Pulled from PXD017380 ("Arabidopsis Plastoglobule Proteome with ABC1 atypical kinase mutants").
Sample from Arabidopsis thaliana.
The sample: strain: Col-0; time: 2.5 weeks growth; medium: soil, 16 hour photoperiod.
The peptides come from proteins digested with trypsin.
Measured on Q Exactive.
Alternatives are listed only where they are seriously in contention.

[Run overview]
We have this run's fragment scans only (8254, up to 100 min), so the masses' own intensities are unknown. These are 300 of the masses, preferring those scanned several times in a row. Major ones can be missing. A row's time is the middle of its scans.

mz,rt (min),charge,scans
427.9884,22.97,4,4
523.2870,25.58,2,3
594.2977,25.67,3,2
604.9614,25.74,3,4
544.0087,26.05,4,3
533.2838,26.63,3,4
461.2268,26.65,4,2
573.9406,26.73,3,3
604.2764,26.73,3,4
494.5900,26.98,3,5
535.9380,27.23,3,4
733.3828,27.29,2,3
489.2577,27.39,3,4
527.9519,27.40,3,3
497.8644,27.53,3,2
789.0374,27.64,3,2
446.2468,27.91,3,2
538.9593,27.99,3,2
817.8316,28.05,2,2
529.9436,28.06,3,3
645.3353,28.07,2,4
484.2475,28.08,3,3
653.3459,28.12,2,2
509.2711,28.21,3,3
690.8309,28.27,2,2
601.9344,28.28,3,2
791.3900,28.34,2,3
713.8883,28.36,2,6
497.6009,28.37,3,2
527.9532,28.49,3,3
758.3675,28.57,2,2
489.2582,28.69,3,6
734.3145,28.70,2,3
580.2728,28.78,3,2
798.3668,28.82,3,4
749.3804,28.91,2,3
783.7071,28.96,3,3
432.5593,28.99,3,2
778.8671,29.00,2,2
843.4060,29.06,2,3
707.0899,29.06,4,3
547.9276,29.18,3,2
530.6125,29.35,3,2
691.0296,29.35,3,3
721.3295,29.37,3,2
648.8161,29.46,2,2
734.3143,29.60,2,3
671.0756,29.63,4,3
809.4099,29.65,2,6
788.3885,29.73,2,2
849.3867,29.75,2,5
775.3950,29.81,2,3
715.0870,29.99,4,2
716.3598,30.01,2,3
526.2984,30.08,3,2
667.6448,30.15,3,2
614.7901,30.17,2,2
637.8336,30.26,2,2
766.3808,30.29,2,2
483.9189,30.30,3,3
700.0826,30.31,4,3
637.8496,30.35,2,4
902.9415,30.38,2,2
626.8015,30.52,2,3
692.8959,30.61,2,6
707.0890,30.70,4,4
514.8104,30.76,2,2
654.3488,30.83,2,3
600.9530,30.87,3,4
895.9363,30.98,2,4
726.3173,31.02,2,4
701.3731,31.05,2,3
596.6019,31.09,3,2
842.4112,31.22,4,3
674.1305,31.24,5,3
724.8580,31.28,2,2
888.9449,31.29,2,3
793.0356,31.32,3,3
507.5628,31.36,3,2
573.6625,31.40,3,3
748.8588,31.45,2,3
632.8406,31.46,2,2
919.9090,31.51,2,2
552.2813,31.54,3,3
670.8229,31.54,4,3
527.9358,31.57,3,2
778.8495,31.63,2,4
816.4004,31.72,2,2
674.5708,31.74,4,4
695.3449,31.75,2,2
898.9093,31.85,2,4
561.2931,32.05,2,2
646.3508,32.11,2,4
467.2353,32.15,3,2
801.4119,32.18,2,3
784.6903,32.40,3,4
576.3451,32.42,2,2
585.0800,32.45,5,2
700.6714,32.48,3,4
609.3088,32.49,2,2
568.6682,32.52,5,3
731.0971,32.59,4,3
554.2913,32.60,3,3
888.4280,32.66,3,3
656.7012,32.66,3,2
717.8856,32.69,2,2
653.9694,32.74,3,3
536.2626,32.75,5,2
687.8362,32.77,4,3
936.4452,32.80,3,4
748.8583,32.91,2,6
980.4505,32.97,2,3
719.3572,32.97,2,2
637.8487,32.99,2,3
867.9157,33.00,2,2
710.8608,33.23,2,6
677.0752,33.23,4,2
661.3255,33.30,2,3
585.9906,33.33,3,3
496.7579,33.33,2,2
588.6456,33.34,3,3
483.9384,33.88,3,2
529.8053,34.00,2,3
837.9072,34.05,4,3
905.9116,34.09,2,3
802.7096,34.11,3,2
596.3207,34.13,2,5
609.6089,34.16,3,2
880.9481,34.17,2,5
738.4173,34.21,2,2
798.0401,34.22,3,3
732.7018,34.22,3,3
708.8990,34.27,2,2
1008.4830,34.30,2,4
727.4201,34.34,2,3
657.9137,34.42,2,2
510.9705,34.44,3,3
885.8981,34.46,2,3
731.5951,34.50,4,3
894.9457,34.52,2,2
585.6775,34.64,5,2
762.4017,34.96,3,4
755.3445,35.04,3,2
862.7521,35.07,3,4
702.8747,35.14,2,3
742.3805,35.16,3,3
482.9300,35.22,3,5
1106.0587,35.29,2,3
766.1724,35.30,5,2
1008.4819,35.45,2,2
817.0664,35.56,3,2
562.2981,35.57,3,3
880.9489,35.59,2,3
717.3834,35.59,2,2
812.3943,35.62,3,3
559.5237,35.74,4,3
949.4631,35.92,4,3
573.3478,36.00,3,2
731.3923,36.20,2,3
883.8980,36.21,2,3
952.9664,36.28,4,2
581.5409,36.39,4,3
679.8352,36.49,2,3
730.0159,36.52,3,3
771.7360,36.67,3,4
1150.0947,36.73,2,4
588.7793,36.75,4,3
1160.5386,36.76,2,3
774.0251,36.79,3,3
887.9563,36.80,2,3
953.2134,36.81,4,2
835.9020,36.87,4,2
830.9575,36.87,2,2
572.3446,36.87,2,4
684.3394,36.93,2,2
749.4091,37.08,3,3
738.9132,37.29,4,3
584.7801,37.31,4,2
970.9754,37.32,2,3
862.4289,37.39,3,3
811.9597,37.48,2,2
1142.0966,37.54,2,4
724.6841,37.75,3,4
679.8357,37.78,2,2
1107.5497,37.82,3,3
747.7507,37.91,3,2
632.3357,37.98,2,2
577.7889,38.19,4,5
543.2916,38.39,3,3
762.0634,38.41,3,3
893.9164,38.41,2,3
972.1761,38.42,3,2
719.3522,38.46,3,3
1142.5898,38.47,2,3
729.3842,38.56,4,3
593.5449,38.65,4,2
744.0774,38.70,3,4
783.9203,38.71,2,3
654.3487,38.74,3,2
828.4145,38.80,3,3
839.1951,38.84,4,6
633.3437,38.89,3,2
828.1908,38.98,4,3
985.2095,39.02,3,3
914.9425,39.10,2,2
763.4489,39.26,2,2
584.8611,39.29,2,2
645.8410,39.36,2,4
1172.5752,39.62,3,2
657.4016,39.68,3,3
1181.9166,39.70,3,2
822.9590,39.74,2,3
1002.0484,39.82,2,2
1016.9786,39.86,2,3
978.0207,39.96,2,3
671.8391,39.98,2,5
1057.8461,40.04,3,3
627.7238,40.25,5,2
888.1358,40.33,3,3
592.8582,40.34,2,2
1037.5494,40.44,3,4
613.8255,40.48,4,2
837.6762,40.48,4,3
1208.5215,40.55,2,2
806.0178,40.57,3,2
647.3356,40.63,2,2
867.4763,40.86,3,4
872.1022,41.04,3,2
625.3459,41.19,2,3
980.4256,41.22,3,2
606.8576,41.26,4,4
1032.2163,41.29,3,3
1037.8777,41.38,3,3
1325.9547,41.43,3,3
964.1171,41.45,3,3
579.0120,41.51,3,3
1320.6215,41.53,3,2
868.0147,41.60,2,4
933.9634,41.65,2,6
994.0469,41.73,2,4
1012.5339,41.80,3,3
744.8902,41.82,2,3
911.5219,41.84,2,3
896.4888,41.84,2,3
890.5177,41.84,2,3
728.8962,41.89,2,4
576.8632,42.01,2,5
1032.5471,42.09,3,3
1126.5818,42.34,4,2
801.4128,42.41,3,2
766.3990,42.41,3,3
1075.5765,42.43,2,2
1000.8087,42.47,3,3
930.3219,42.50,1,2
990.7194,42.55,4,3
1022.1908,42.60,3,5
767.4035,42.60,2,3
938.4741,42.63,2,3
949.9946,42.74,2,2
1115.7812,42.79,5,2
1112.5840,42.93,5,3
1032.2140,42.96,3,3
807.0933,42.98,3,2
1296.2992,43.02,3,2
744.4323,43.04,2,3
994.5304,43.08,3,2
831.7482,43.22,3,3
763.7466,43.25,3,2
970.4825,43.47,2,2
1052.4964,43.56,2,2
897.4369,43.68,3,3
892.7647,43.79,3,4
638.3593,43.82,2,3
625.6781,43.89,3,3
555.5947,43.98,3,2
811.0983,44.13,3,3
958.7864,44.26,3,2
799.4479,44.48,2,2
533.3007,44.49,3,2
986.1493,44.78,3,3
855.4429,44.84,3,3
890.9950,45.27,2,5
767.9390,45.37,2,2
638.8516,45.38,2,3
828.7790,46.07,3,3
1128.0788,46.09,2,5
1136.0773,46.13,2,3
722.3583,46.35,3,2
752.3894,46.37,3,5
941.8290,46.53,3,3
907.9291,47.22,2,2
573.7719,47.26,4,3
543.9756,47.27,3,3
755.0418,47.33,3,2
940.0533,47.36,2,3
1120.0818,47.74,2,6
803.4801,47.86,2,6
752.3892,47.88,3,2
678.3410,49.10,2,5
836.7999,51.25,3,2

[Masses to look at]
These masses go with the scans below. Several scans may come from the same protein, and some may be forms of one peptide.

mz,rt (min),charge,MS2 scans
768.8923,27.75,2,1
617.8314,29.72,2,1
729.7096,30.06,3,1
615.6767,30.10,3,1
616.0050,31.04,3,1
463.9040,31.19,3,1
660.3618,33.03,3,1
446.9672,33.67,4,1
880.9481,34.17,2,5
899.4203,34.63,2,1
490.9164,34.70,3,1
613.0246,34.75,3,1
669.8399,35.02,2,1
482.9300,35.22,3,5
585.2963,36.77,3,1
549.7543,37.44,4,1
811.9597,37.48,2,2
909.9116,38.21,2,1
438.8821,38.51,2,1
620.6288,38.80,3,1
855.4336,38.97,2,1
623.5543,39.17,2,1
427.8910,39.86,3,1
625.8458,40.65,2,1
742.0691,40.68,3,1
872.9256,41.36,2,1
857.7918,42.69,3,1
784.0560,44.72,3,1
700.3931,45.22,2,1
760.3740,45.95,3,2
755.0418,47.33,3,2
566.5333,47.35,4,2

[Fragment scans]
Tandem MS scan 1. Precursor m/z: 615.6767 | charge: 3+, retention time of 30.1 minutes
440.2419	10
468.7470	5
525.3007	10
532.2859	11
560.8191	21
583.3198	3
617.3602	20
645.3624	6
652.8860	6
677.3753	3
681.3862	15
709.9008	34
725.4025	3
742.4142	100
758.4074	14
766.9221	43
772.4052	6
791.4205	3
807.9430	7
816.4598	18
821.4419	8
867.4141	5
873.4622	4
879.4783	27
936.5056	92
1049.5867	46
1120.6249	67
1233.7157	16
Best match: VNVNGGAIAIGHPLGATGAR (prob. 0.99)
Protein: 3-ketoacyl-CoA thiolase 5, peroxisomal (KAT5, Q570C8)
Peaks accounted for: 532.2859 -> y6, 645.3624 -> y7, 742.4142 -> y8, 879.4783 -> y9, 440.2419 -> y9++, 936.5056 -> y10, 468.7470 -> y10++, 1049.5867 -> y11, 525.3007 -> y11++, 1120.6249 -> y12, 560.8191 -> y12++, 1233.7157 -> y13, 617.3602 -> y13++, 652.8860 -> y14++, 681.3862 -> y15++, 709.9008 -> y16++, 766.9221 -> y17++, 816.4598 -> y18++, 873.4622 -> y19++, 725.4025 -> b8, 758.4074 -> y17-NH3++, 807.9430 -> y18-NH3++, 677.3753 -> b15-NH3++, 791.4205 -> b18-H2O++

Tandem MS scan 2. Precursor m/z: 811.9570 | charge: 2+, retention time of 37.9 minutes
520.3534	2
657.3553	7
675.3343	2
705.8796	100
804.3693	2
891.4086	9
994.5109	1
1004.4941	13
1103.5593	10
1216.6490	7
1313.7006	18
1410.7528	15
Best match: IVPPLVISEEEIER (prob. 0.99)
Protein: Acetylornithine aminotransferase, chloroplastic/mitochondrial (WIN1, Q9M8M7)
Peaks accounted for: 675.3343 -> y5, 804.3693 -> y6, 891.4086 -> y7, 1004.4941 -> y8, 1103.5593 -> y9, 1216.6490 -> y10, 1313.7006 -> y11, 657.3553 -> y11++, 1410.7528 -> y12, 705.8796 -> y12++, 520.3534 -> b5

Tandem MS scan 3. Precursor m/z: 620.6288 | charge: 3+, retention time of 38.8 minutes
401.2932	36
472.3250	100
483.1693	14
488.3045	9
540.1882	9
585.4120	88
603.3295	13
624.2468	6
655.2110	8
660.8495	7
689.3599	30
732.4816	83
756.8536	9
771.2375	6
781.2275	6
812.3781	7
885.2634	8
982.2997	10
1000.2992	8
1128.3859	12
Best match: SLEEGDDDDKFLALLR with an aluminium ion in place of three protons (+23.958 Da) (unlocalised) (prob. 0.90)
Protein: Annexin D1 (ANN1, Q9SYT0)
Peaks accounted for: 401.2932 -> y3, 472.3250 -> y4, 585.4120 -> y5, 732.4816 -> y6, 488.3045 -> y8++, 603.3295 -> y10++, 660.8495 -> y11++, 689.3599 -> y12++, 483.1693 -> b4, 540.1882 -> b5, 655.2110 -> b6, 885.2634 -> b8, 1000.2992 -> b9, 1128.3859 -> b10, 982.2997 -> b9-H2O

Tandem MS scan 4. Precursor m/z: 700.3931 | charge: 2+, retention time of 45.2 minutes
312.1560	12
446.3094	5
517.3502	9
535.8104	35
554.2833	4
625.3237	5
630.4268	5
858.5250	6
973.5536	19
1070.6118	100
Best match: DTLPDDLLASVLK (prob. 0.90)
Protein: 3-ketoacyl-CoA thiolase 5, peroxisomal (KAT5, Q570C8)
Peaks accounted for: 630.4268 -> y6, 858.5250 -> y8, 973.5536 -> y9, 1070.6118 -> y10, 535.8104 -> y10++, 312.1560 -> b3-H2O, 554.2833 -> int PDDLL, 625.3237 -> int PDDLLA

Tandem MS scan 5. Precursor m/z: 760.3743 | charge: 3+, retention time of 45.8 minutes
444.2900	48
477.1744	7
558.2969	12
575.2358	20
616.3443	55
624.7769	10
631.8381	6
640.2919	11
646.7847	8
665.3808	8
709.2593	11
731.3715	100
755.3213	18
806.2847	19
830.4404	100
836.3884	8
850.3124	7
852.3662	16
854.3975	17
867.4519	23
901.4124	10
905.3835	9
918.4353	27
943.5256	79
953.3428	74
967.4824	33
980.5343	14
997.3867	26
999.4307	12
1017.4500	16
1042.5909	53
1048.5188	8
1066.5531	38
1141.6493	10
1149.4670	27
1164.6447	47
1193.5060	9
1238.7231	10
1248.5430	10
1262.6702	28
Best match: no peptide assigned

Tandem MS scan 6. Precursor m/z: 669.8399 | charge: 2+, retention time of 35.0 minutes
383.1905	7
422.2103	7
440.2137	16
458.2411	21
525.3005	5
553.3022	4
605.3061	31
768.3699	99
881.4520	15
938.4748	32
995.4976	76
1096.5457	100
Best match: ELTGGIYFGEPR (prob. 0.99)
Protein: 3-isopropylmalate dehydrogenase 3, chloroplastic (IMDH3, Q9SA14) (or a close relative)
Peaks accounted for: 458.2411 -> y4, 605.3061 -> y5, 768.3699 -> y6, 995.4976 -> y9, 1096.5457 -> y10, 383.1905 -> b4-H2O, 440.2137 -> b5-H2O, 553.3022 -> b6-H2O

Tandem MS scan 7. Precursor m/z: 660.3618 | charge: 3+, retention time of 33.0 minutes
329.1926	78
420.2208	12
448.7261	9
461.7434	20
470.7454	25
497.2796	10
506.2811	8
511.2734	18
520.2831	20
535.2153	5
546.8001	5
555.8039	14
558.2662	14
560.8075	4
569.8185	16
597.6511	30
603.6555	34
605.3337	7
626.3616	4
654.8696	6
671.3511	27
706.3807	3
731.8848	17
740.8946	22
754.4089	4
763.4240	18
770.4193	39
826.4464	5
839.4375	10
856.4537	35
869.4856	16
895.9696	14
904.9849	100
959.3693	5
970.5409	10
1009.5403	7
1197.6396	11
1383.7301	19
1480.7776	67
Best match: GLPWYRVHTVVLNDPGR (prob. 0.99)
Protein: Photosystem II CP47 reaction center protein (psbB, P56777)
Peaks accounted for: 329.1926 -> y3, 558.2662 -> y5, 671.3511 -> y6, 770.4193 -> y7, 869.4856 -> y8, 970.5409 -> y9, 763.4240 -> y13++, 856.4537 -> y14++, 904.9849 -> y15++, 603.6555 -> y15+++, 1009.5403 -> b8, 555.8039 -> b9++, 605.3337 -> b10++, 654.8696 -> b11++, 754.4089 -> y13-H2O++, 895.9696 -> y15-H2O++, 546.8001 -> b9-H2O++, 839.4375 -> int PWYRVH

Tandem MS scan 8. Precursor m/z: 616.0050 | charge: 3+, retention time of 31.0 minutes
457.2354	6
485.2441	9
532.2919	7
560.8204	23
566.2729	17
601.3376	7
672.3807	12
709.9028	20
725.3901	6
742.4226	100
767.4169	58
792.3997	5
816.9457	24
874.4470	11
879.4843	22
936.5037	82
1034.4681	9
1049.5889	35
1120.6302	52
Relative to scan 1, this peptide measures about 0.98 Da heavier. Shared peaks include scan 1's y6, y8, y9, y10, y11, y12, y12++ and y16++. Shifted by that mass, divided by the ion's charge: scan 1's y17++ to 767.4169, y18++ to 816.9457.
Best match: VNVN(+0.98)GGAIAIGHPLGATGAR (prob. 0.98)
Protein: 3-ketoacyl-CoA thiolase 5, peroxisomal (KAT5, Q570C8)
Peaks accounted for: 532.2919 -> y6, 742.4226 -> y8, 879.4843 -> y9, 936.5037 -> y10, 1049.5889 -> y11, 1120.6302 -> y12, 560.8204 -> y12++, 709.9028 -> y16++, 767.4169 -> y17++, 816.9457 -> y18++, 485.2441 -> b5, 725.3901 -> y8-NH3, 672.3807 -> y15-H2O++, 792.3997 -> b18-NH3++

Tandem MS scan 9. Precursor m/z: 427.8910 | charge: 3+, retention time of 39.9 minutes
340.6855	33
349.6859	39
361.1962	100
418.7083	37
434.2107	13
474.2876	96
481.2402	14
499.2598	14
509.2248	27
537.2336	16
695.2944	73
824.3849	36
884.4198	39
Best match: ANVLDASILWR + an aluminium ion in place of three protons (+23.958 Da) (site open) (prob. 0.90)
Protein: 3-isopropylmalate dehydrogenase 3, chloroplastic (IMDH3, Q9SA14) (or a close relative)
Peaks accounted for: 361.1962 -> y2, 474.2876 -> y3, 884.4198 -> y7, 499.2598 -> y8++, 537.2336 -> b5, 695.2944 -> b7

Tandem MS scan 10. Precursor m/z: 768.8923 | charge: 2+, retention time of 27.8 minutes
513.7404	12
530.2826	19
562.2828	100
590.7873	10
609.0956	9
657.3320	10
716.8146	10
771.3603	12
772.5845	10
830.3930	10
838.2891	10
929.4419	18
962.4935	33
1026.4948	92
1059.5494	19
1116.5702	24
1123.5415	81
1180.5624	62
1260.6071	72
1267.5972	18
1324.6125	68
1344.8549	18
Best match: VIGSGPPGTNYTVM(+15.99)K (prob. 0.95)
Protein: Dihydropyrimidine dehydrogenase (NADP(+)), chloroplastic (PYD1, Q9LVI9)
Peaks accounted for: 657.3320 -> y5, 771.3603 -> y6, 929.4419 -> y8, 1026.4948 -> y9, 513.7404 -> y9++, 1123.5415 -> y10, 562.2828 -> y10++, 1180.5624 -> y11, 590.7873 -> y11++, 1267.5972 -> y12, 1324.6125 -> y13, 962.4935 -> y9-CH4SO, 1059.5494 -> y10-CH4SO, 1116.5702 -> y11-CH4SO

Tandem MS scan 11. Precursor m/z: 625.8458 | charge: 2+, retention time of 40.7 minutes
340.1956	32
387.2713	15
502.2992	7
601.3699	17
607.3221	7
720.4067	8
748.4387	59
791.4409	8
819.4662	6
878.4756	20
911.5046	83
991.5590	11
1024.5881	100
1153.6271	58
Best match: PELYFVDVLR (prob. 0.99)
Protein: Annexin D1 (ANN1, Q9SYT0)
Peaks accounted for: 387.2713 -> y3, 502.2992 -> y4, 601.3699 -> y5, 748.4387 -> y6, 911.5046 -> y7, 1024.5881 -> y8, 1153.6271 -> y9

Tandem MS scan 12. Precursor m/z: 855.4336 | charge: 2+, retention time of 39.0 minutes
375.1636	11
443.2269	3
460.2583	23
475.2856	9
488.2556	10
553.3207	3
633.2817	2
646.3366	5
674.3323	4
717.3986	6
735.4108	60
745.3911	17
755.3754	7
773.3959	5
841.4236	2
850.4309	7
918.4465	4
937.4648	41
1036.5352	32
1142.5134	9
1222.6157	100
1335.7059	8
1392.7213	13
Best match: YGPGIWVSDPYGLTGK (prob. 0.99)
Protein: Photosystem II CP47 reaction center protein (psbB, P56777)
Peaks accounted for: 475.2856 -> y5, 735.4108 -> y7, 850.4309 -> y8, 937.4648 -> y9, 1036.5352 -> y10, 1222.6157 -> y11, 1335.7059 -> y12, 1392.7213 -> y13, 745.3911 -> y14++, 375.1636 -> b4, 488.2556 -> b5, 674.3323 -> b6, 773.3959 -> b7, 717.3986 -> y7-H2O, 755.3754 -> b7-H2O, 460.2583 -> a5, 646.3366 -> a6

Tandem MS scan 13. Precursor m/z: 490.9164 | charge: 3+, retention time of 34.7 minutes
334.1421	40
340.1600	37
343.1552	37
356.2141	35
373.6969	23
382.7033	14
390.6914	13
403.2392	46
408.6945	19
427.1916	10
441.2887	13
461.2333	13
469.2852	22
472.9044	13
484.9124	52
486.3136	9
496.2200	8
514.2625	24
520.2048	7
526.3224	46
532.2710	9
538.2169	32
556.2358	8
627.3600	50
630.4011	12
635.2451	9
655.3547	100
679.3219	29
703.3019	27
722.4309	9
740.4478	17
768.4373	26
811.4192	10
Best match: RAQLGEIFELDR with an aluminium ion in place of three protons (+23.958 Da); the site is not settled (prob. 0.40)
Protein: Photosystem II CP47 reaction center protein (psbB, P56777), if the peptide is right
Peaks accounted for: 427.1916 -> y3, 556.2358 -> y4, 703.3019 -> y5, 408.6945 -> y6++, 469.2852 -> b4, 655.3547 -> b6, 768.4373 -> b7, 538.2169 -> y4-H2O, 514.2625 -> b9-NH3++, 627.3600 -> a6, 740.4478 -> a7, 484.9124 -> precursor-H2O+++

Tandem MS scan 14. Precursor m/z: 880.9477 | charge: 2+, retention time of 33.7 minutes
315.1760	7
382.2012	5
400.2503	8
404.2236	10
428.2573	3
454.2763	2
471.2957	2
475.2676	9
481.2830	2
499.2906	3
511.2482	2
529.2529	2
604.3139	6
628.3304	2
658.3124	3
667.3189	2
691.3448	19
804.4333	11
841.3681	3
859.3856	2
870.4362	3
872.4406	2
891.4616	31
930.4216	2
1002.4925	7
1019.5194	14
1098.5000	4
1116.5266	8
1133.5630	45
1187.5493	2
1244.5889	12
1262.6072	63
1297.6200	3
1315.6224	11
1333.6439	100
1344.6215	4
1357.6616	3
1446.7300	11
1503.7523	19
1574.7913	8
Best match: VSAGLAENQSLSEAWAK (prob. 0.99)
Protein: Photosystem II CP47 reaction center protein (psbB, P56777)
Peaks accounted for: 475.2676 -> y4, 604.3139 -> y5, 691.3448 -> y6, 804.4333 -> y7, 891.4616 -> y8, 1019.5194 -> y9, 1133.5630 -> y10, 1262.6072 -> y11, 1333.6439 -> y12, 1446.7300 -> y13, 1503.7523 -> y14, 1574.7913 -> y15, 428.2573 -> b5, 499.2906 -> b6, 628.3304 -> b7, 870.4362 -> b9, 1357.6616 -> b14, 1002.4925 -> y9-NH3, 1244.5889 -> y11-H2O, 1315.6224 -> y12-H2O, 481.2830 -> b6-H2O, 471.2957 -> a6, 872.4406 -> precursor-NH3++

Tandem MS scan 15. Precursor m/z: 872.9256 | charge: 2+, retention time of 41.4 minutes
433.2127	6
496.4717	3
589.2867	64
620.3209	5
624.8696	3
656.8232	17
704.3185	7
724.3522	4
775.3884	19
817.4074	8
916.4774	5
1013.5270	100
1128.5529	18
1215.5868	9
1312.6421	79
Best match: AVFDPSDPVLDPMWR (prob. 0.99)
Protein: Photosystem II CP47 reaction center protein (psbB, P56777)
Peaks accounted for: 589.2867 -> y4, 704.3185 -> y5, 817.4074 -> y6, 916.4774 -> y7, 1013.5270 -> y8, 1128.5529 -> y9, 1215.5868 -> y10, 1312.6421 -> y11, 656.8232 -> y11++, 433.2127 -> b4

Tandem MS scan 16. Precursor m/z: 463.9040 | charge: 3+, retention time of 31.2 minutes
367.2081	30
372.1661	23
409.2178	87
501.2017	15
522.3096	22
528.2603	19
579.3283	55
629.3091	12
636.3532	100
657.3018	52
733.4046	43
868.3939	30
Best match: GVSHFEPGGLSFR (prob. 0.99)
Protein: Arginase 2, chloroplastic/mitochondrial (ARGAH2, Q9ZPF5)
Peaks accounted for: 409.2178 -> y3, 522.3096 -> y4, 579.3283 -> y5, 636.3532 -> y6, 733.4046 -> y7, 367.2081 -> y7++, 528.2603 -> b5, 657.3018 -> b6, 868.3939 -> b9, 629.3091 -> a6, 372.1661 -> int SHF

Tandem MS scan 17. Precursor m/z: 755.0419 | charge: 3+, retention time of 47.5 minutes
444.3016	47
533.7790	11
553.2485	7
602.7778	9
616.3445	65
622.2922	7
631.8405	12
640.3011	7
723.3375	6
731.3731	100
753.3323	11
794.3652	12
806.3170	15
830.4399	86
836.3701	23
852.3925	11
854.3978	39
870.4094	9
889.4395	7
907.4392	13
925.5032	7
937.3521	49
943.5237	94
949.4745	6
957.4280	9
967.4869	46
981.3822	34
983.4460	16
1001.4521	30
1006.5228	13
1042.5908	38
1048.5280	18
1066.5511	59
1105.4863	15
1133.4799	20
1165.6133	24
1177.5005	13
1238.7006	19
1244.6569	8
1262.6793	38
Best match: no reliable match

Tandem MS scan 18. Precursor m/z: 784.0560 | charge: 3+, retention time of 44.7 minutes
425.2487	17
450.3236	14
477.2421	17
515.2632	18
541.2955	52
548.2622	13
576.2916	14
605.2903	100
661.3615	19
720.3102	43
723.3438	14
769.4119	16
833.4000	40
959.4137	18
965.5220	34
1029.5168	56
Best match: ALYELAVFDPSDPVLDPM(+15.99)WR (prob. 0.50) / ALYELAVFDPSDPVLDPMW(+15.99)R (prob. 0.30) / ALYELAVFDPSDPVLDP(+15.99)MWR (prob. 0.10)
The fragments leave the site open.
Protein: Photosystem II CP47 reaction center protein (psbB, P56777)
Peaks accounted for under the best match: 605.2903 -> y4, 720.3102 -> y5, 833.4000 -> y6, 1029.5168 -> y8, 515.2632 -> y8++, 477.2421 -> b4, 661.3615 -> b6, 965.5220 -> y8-CH4SO

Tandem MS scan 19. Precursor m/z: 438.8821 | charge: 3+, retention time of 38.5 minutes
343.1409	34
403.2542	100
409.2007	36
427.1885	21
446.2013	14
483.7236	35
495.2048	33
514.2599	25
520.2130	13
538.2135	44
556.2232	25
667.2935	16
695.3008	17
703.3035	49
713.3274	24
Best match: AQLGEIFELDR + an aluminium ion in place of three protons (+23.958 Da) (site open) (prob. 0.40)
Protein: Photosystem II CP47 reaction center protein (psbB, P56777), if the peptide is right
Peaks accounted for: 427.1885 -> y3, 556.2232 -> y4, 703.3035 -> y5, 538.2135 -> y4-H2O

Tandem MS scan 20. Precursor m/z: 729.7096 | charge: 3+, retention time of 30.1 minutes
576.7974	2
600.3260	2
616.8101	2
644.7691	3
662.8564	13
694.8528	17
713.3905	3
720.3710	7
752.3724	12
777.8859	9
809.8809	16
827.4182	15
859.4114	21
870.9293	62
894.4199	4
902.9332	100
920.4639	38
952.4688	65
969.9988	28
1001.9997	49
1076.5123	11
Best match: AIVVSVDDGVRPNSNM(+15.99)ADLAK (prob. 0.90)
Protein: 3-ketoacyl-CoA thiolase 5, peroxisomal (KAT5, Q570C8)
Peaks accounted for: 1076.5123 -> y10, 616.8101 -> y11++, 694.8528 -> y13++, 752.3724 -> y14++, 809.8809 -> y15++, 859.4114 -> y16++, 902.9332 -> y17++, 952.4688 -> y18++, 1001.9997 -> y19++, 662.8564 -> y13-CH4SO++, 720.3710 -> y14-CH4SO++, 777.8859 -> y15-CH4SO++, 827.4182 -> y16-CH4SO++, 870.9293 -> y17-CH4SO++, 894.4199 -> y17-NH3++, 920.4639 -> y18-CH4SO++, 969.9988 -> y19-CH4SO++

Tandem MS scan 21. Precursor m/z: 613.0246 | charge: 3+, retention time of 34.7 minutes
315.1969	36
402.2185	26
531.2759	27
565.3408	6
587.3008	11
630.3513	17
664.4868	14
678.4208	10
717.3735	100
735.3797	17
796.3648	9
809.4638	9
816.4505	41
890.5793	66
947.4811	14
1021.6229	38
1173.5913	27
Best match: IVLKPLPEMVSVESPAK (prob. 0.90)
Protein: Leucoanthocyanidin dioxygenase (LDOX, Q96323)
Peaks accounted for: 531.2759 -> y5, 630.3513 -> y6, 717.3735 -> y7, 816.4505 -> y8, 947.4811 -> y9, 1173.5913 -> y11, 587.3008 -> y11++, 664.4868 -> b6, 890.5793 -> b8, 1021.6229 -> b9

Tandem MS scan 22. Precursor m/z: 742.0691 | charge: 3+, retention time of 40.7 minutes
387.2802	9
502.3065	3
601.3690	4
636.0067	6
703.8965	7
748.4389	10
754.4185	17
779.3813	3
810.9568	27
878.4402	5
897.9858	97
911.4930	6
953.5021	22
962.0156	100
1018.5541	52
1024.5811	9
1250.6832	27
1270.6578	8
Relative to scan 11, the neutral mass is about 973.51 Da heavier. Recurring here: that scan's y5, y6, y7 and y8.
Best match: STIQC(+71.04)LTRPELYFVDVLR (prob. 0.90)
Protein: Annexin D1 (ANN1, Q9SYT0)
Peaks accounted for: 601.3690 -> y5, 748.4389 -> y6, 911.4930 -> y7, 1024.5811 -> y8, 1250.6832 -> y10, 703.8965 -> y11++, 754.4185 -> y12++, 810.9568 -> y13++, 897.9858 -> y14++, 962.0156 -> y15++, 1018.5541 -> y16++, 953.5021 -> y15-NH3++

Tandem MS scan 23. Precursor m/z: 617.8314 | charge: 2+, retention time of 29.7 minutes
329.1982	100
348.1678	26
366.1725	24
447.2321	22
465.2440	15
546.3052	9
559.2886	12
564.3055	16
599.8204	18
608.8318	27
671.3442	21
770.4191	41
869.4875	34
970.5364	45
Against scan 7, this peptide measures about 744.42 Da lighter. Shared peaks include scan 7's y3, y6, y7, y8 and y9.
Best match: (+27.99)-VHTVVLNDPGR (prob. 0.90)
Protein: Photosystem II CP47 reaction center protein (psbB, P56777)
Peaks accounted for: 329.1982 -> y3, 671.3442 -> y6, 770.4191 -> y7, 869.4875 -> y8, 970.5364 -> y9, 366.1725 -> b3, 465.2440 -> b4, 564.3055 -> b5, 348.1678 -> b3-H2O, 447.2321 -> b4-H2O, 546.3052 -> b5-H2O, 608.8318 -> precursor-H2O++

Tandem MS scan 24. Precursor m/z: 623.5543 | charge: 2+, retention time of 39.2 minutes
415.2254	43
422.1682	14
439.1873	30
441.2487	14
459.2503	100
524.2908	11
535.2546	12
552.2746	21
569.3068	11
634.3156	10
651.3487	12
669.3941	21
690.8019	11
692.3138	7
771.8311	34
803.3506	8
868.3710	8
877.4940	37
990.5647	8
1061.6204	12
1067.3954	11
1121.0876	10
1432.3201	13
Best match: unidentified

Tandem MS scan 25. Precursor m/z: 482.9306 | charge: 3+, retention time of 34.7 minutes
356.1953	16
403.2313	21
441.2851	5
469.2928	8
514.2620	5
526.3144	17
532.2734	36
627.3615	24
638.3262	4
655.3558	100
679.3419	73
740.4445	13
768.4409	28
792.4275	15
Best match: RAQLGEIFELDR (prob. 0.99)
Protein: Photosystem II CP47 reaction center protein (psbB, P56777)
Peaks accounted for: 403.2313 -> y3, 532.2734 -> y4, 679.3419 -> y5, 792.4275 -> y6, 469.2928 -> b4, 526.3144 -> b5, 655.3558 -> b6, 768.4409 -> b7, 514.2620 -> y4-H2O, 638.3262 -> b6-NH3, 627.3615 -> a6, 740.4445 -> a7

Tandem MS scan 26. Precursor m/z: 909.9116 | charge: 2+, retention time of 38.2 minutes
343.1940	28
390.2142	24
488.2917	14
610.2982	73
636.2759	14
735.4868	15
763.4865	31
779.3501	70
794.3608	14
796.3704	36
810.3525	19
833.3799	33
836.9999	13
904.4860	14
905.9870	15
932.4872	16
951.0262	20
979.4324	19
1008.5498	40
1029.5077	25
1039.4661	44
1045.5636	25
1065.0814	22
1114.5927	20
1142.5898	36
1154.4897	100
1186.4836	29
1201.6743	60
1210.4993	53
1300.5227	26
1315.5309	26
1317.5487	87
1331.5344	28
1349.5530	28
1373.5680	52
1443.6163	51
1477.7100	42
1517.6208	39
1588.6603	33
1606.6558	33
Best match: no confident match

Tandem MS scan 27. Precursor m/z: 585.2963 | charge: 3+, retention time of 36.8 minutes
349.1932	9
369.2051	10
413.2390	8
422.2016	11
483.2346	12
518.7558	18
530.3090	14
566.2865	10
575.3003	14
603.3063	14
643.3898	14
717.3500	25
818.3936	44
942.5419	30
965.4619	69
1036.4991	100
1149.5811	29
Best match: EVATGFIAFTNSFHGR (prob. 0.90)
Protein: Acetylornithine aminotransferase, chloroplastic/mitochondrial (WIN1, Q9M8M7)
Peaks accounted for: 369.2051 -> y3, 603.3063 -> y5, 717.3500 -> y6, 818.3936 -> y7, 965.4619 -> y8, 483.2346 -> y8++, 1036.4991 -> y9, 518.7558 -> y9++, 1149.5811 -> y10, 575.3003 -> y10++, 566.2865 -> y10-H2O++

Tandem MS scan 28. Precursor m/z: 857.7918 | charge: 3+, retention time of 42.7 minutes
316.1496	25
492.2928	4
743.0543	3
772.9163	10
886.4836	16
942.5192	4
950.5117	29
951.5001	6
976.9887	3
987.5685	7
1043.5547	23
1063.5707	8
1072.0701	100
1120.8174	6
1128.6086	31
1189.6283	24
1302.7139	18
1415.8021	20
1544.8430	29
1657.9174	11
Best match: TDVIGWQNIELISDRPLETMLK (prob. 0.99)
Protein: Dihydropyrimidine dehydrogenase (NADP(+)), chloroplastic (PYD1, Q9LVI9)
Peaks accounted for: 492.2928 -> y4, 987.5685 -> y8, 1189.6283 -> y10, 1302.7139 -> y11, 1415.8021 -> y12, 1544.8430 -> y13, 772.9163 -> y13++, 1657.9174 -> y14, 886.4836 -> y15++, 950.5117 -> y16++, 1043.5547 -> y17++, 1072.0701 -> y18++, 1128.6086 -> y19++, 316.1496 -> b3, 1063.5707 -> y18-NH3++

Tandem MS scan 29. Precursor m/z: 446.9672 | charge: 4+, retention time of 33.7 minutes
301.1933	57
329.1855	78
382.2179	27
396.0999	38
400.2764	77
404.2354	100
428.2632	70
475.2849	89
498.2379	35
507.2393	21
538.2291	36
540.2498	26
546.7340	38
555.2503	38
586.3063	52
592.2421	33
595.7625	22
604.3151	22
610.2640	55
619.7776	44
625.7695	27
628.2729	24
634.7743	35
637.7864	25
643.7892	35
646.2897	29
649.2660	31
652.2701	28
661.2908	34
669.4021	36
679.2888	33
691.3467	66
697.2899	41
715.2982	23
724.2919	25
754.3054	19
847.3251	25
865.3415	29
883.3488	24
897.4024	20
Best match: VSAGLAENQSLSEAWAK, carrying an aluminium ion in place of three protons (+23.958 Da) at an undetermined site (prob. 0.40)
Protein: Photosystem II CP47 reaction center protein (psbB, P56777), if the peptide is right
Peaks accounted for: 404.2354 -> y3, 628.2729 -> y5, 715.2982 -> y6, 643.7892 -> y11++, 679.2888 -> y12++, 610.2640 -> y5-H2O, 697.2899 -> y6-H2O, 897.4024 -> y8-H2O, 634.7743 -> y11-H2O++, 329.1855 -> int QSL

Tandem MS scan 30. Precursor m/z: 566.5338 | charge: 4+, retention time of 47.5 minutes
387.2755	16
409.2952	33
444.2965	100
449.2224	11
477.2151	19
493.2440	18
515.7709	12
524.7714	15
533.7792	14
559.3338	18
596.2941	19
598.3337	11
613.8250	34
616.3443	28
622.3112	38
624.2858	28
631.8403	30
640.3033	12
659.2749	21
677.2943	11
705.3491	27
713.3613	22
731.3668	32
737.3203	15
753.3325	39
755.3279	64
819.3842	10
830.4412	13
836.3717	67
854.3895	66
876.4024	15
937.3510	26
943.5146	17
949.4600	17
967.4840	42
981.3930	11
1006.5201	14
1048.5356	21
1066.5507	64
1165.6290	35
Best match: no peptide assigned

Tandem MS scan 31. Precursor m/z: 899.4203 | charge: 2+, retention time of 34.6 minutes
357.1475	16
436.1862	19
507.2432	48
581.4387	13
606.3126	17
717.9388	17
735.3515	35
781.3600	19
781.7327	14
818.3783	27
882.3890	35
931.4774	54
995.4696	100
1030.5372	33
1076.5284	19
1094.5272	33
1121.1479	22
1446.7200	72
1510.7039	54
Best match: WTSSNQVLM(+15.99)EVAC(+57.02)TR (prob. 0.99)
Protein: Annexin D1 (ANN1, Q9SYT0)
Peaks accounted for: 507.2432 -> y4, 606.3126 -> y5, 735.3515 -> y6, 882.3890 -> y7, 995.4696 -> y8, 1094.5272 -> y9, 1510.7039 -> y13, 931.4774 -> y8-CH4SO, 1030.5372 -> y9-CH4SO, 1076.5284 -> y9-H2O, 1446.7200 -> y13-CH4SO

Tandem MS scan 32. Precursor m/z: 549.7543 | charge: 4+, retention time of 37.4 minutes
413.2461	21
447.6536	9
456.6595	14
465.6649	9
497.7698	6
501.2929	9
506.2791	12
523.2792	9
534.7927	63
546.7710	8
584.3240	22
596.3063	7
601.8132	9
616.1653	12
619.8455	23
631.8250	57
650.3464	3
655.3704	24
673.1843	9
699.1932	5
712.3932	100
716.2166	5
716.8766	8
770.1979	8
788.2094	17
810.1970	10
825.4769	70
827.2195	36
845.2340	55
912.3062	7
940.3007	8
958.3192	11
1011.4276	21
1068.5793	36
Best match: AGSM(+15.99)DNGDGIAVGWLGHPVFR and an aluminium ion in place of three protons (+23.958 Da), position not fixed by the fragments (prob. 0.90)
Protein: Photosystem II CP47 reaction center protein (psbB, P56777)
Peaks accounted for: 655.3704 -> y5, 712.3932 -> y6, 825.4769 -> y7, 413.2461 -> y7++, 506.2791 -> y8++, 1068.5793 -> y9, 534.7927 -> y9++, 584.3240 -> y10++, 619.8455 -> y11++, 616.1653 -> b6, 673.1843 -> b7, 788.2094 -> b8, 845.2340 -> b9, 958.3192 -> b10, 497.7698 -> y8-NH3++, 770.1979 -> b8-H2O, 827.2195 -> b9-H2O, 940.3007 -> b10-H2O

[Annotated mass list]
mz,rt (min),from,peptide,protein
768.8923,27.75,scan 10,VIGSGPPGTNYTVM(+15.99)K,PYD1
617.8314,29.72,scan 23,(+27.99)-VHTVVLNDPGR,psbB
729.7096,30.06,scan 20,AIVVSVDDGVRPNSNM(+15.99)ADLAK,KAT5
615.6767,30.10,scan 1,VNVNGGAIAIGHPLGATGAR,KAT5
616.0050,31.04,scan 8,VNVN(+0.98)GGAIAIGHPLGATGAR,KAT5
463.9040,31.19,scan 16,GVSHFEPGGLSFR,ARGAH2
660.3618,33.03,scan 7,GLPWYRVHTVVLNDPGR,psbB
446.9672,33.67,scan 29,VSAGLAENQSLSEAWAK with an aluminium ion in place of three protons (+23.958 Da); the site is not settled (only a guess),"psbB, if the peptide is right"
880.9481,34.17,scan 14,VSAGLAENQSLSEAWAK,psbB
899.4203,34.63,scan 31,WTSSNQVLM(+15.99)EVAC(+57.02)TR,ANN1
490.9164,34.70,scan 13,RAQLGEIFELDR + an aluminium ion in place of three protons (+23.958 Da) (site open) (only a guess),"psbB, if the peptide is right"
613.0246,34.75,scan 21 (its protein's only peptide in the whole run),IVLKPLPEMVSVESPAK,LDOX (rests on one peptide)
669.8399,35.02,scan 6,ELTGGIYFGEPR,IMDH3 (or a close relative)
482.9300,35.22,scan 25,RAQLGEIFELDR,psbB
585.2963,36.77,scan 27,EVATGFIAFTNSFHGR,WIN1
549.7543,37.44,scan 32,AGSM(+15.99)DNGDGIAVGWLGHPVFR + an aluminium ion in place of three protons (+23.958 Da) (site open),psbB
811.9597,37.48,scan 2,IVPPLVISEEEIER,WIN1
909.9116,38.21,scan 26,not assigned,-
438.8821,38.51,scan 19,"AQLGEIFELDR plus an aluminium ion in place of three protons (+23.958 Da), site not determined (only a guess)","psbB, if the peptide is right"
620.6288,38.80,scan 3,"SLEEGDDDDKFLALLR, carrying an aluminium ion in place of three protons (+23.958 Da) at an undetermined site",ANN1
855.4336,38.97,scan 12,YGPGIWVSDPYGLTGK,psbB
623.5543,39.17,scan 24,not assigned,-
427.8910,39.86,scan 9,"ANVLDASILWR plus an aluminium ion in place of three protons (+23.958 Da), site not determined",IMDH3 (or a close relative)
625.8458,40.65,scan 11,PELYFVDVLR,ANN1
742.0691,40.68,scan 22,STIQC(+71.04)LTRPELYFVDVLR,ANN1
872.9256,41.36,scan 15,AVFDPSDPVLDPMWR,psbB
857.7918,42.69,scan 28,TDVIGWQNIELISDRPLETMLK,PYD1
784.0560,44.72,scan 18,ALYELAVFDPSDPVLDPM(+15.99)WR (site uncertain),psbB
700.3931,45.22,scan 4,DTLPDDLLASVLK,KAT5
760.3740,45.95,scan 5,not assigned,-
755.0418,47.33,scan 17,not assigned,-
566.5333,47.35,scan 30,not assigned,-

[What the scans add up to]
- Scans 1, 4, 8 and 20: 3 peptides of 3-ketoacyl-CoA thiolase 5, peroxisomal (KAT5, Q570C8). These scans cover residues 71-83, 256-276 and 383-402 of its 457 residues.
- Scans 2 and 27: 2 peptides of Acetylornithine aminotransferase, chloroplastic/mitochondrial (WIN1, Q9M8M7). These scans cover residues 184-199 and 431-444 of its 457 residues.
- Scans 3, 11, 22 and 31: 4 peptides of Annexin D1 (ANN1, Q9SYT0). These scans cover residues 99-113 and 219-252 of its 317 residues.
- Scans 6 and 9: 2 peptides of 3-isopropylmalate dehydrogenase 3, chloroplastic (IMDH3, Q9SA14). These scans cover residues 176-187 and 234-244 of its 404 residues. Each could also come from a close relative.
- Scans 7, 12, 14, 15, 18, 23, 25 and 32: 8 peptides of Photosystem II CP47 reaction center protein (psbB, P56777). These scans cover residues 2-18, 38-57, 162-177, 288-304, 327-347 and 423-434 of its 508 residues. Scans 13, 19 and 29 may belong here too.
- Scans 10 and 28: 2 peptides of Dihydropyrimidine dehydrogenase (NADP(+)), chloroplastic (PYD1, Q9LVI9). These scans cover residues 66-80 and 122-143 of its 426 residues.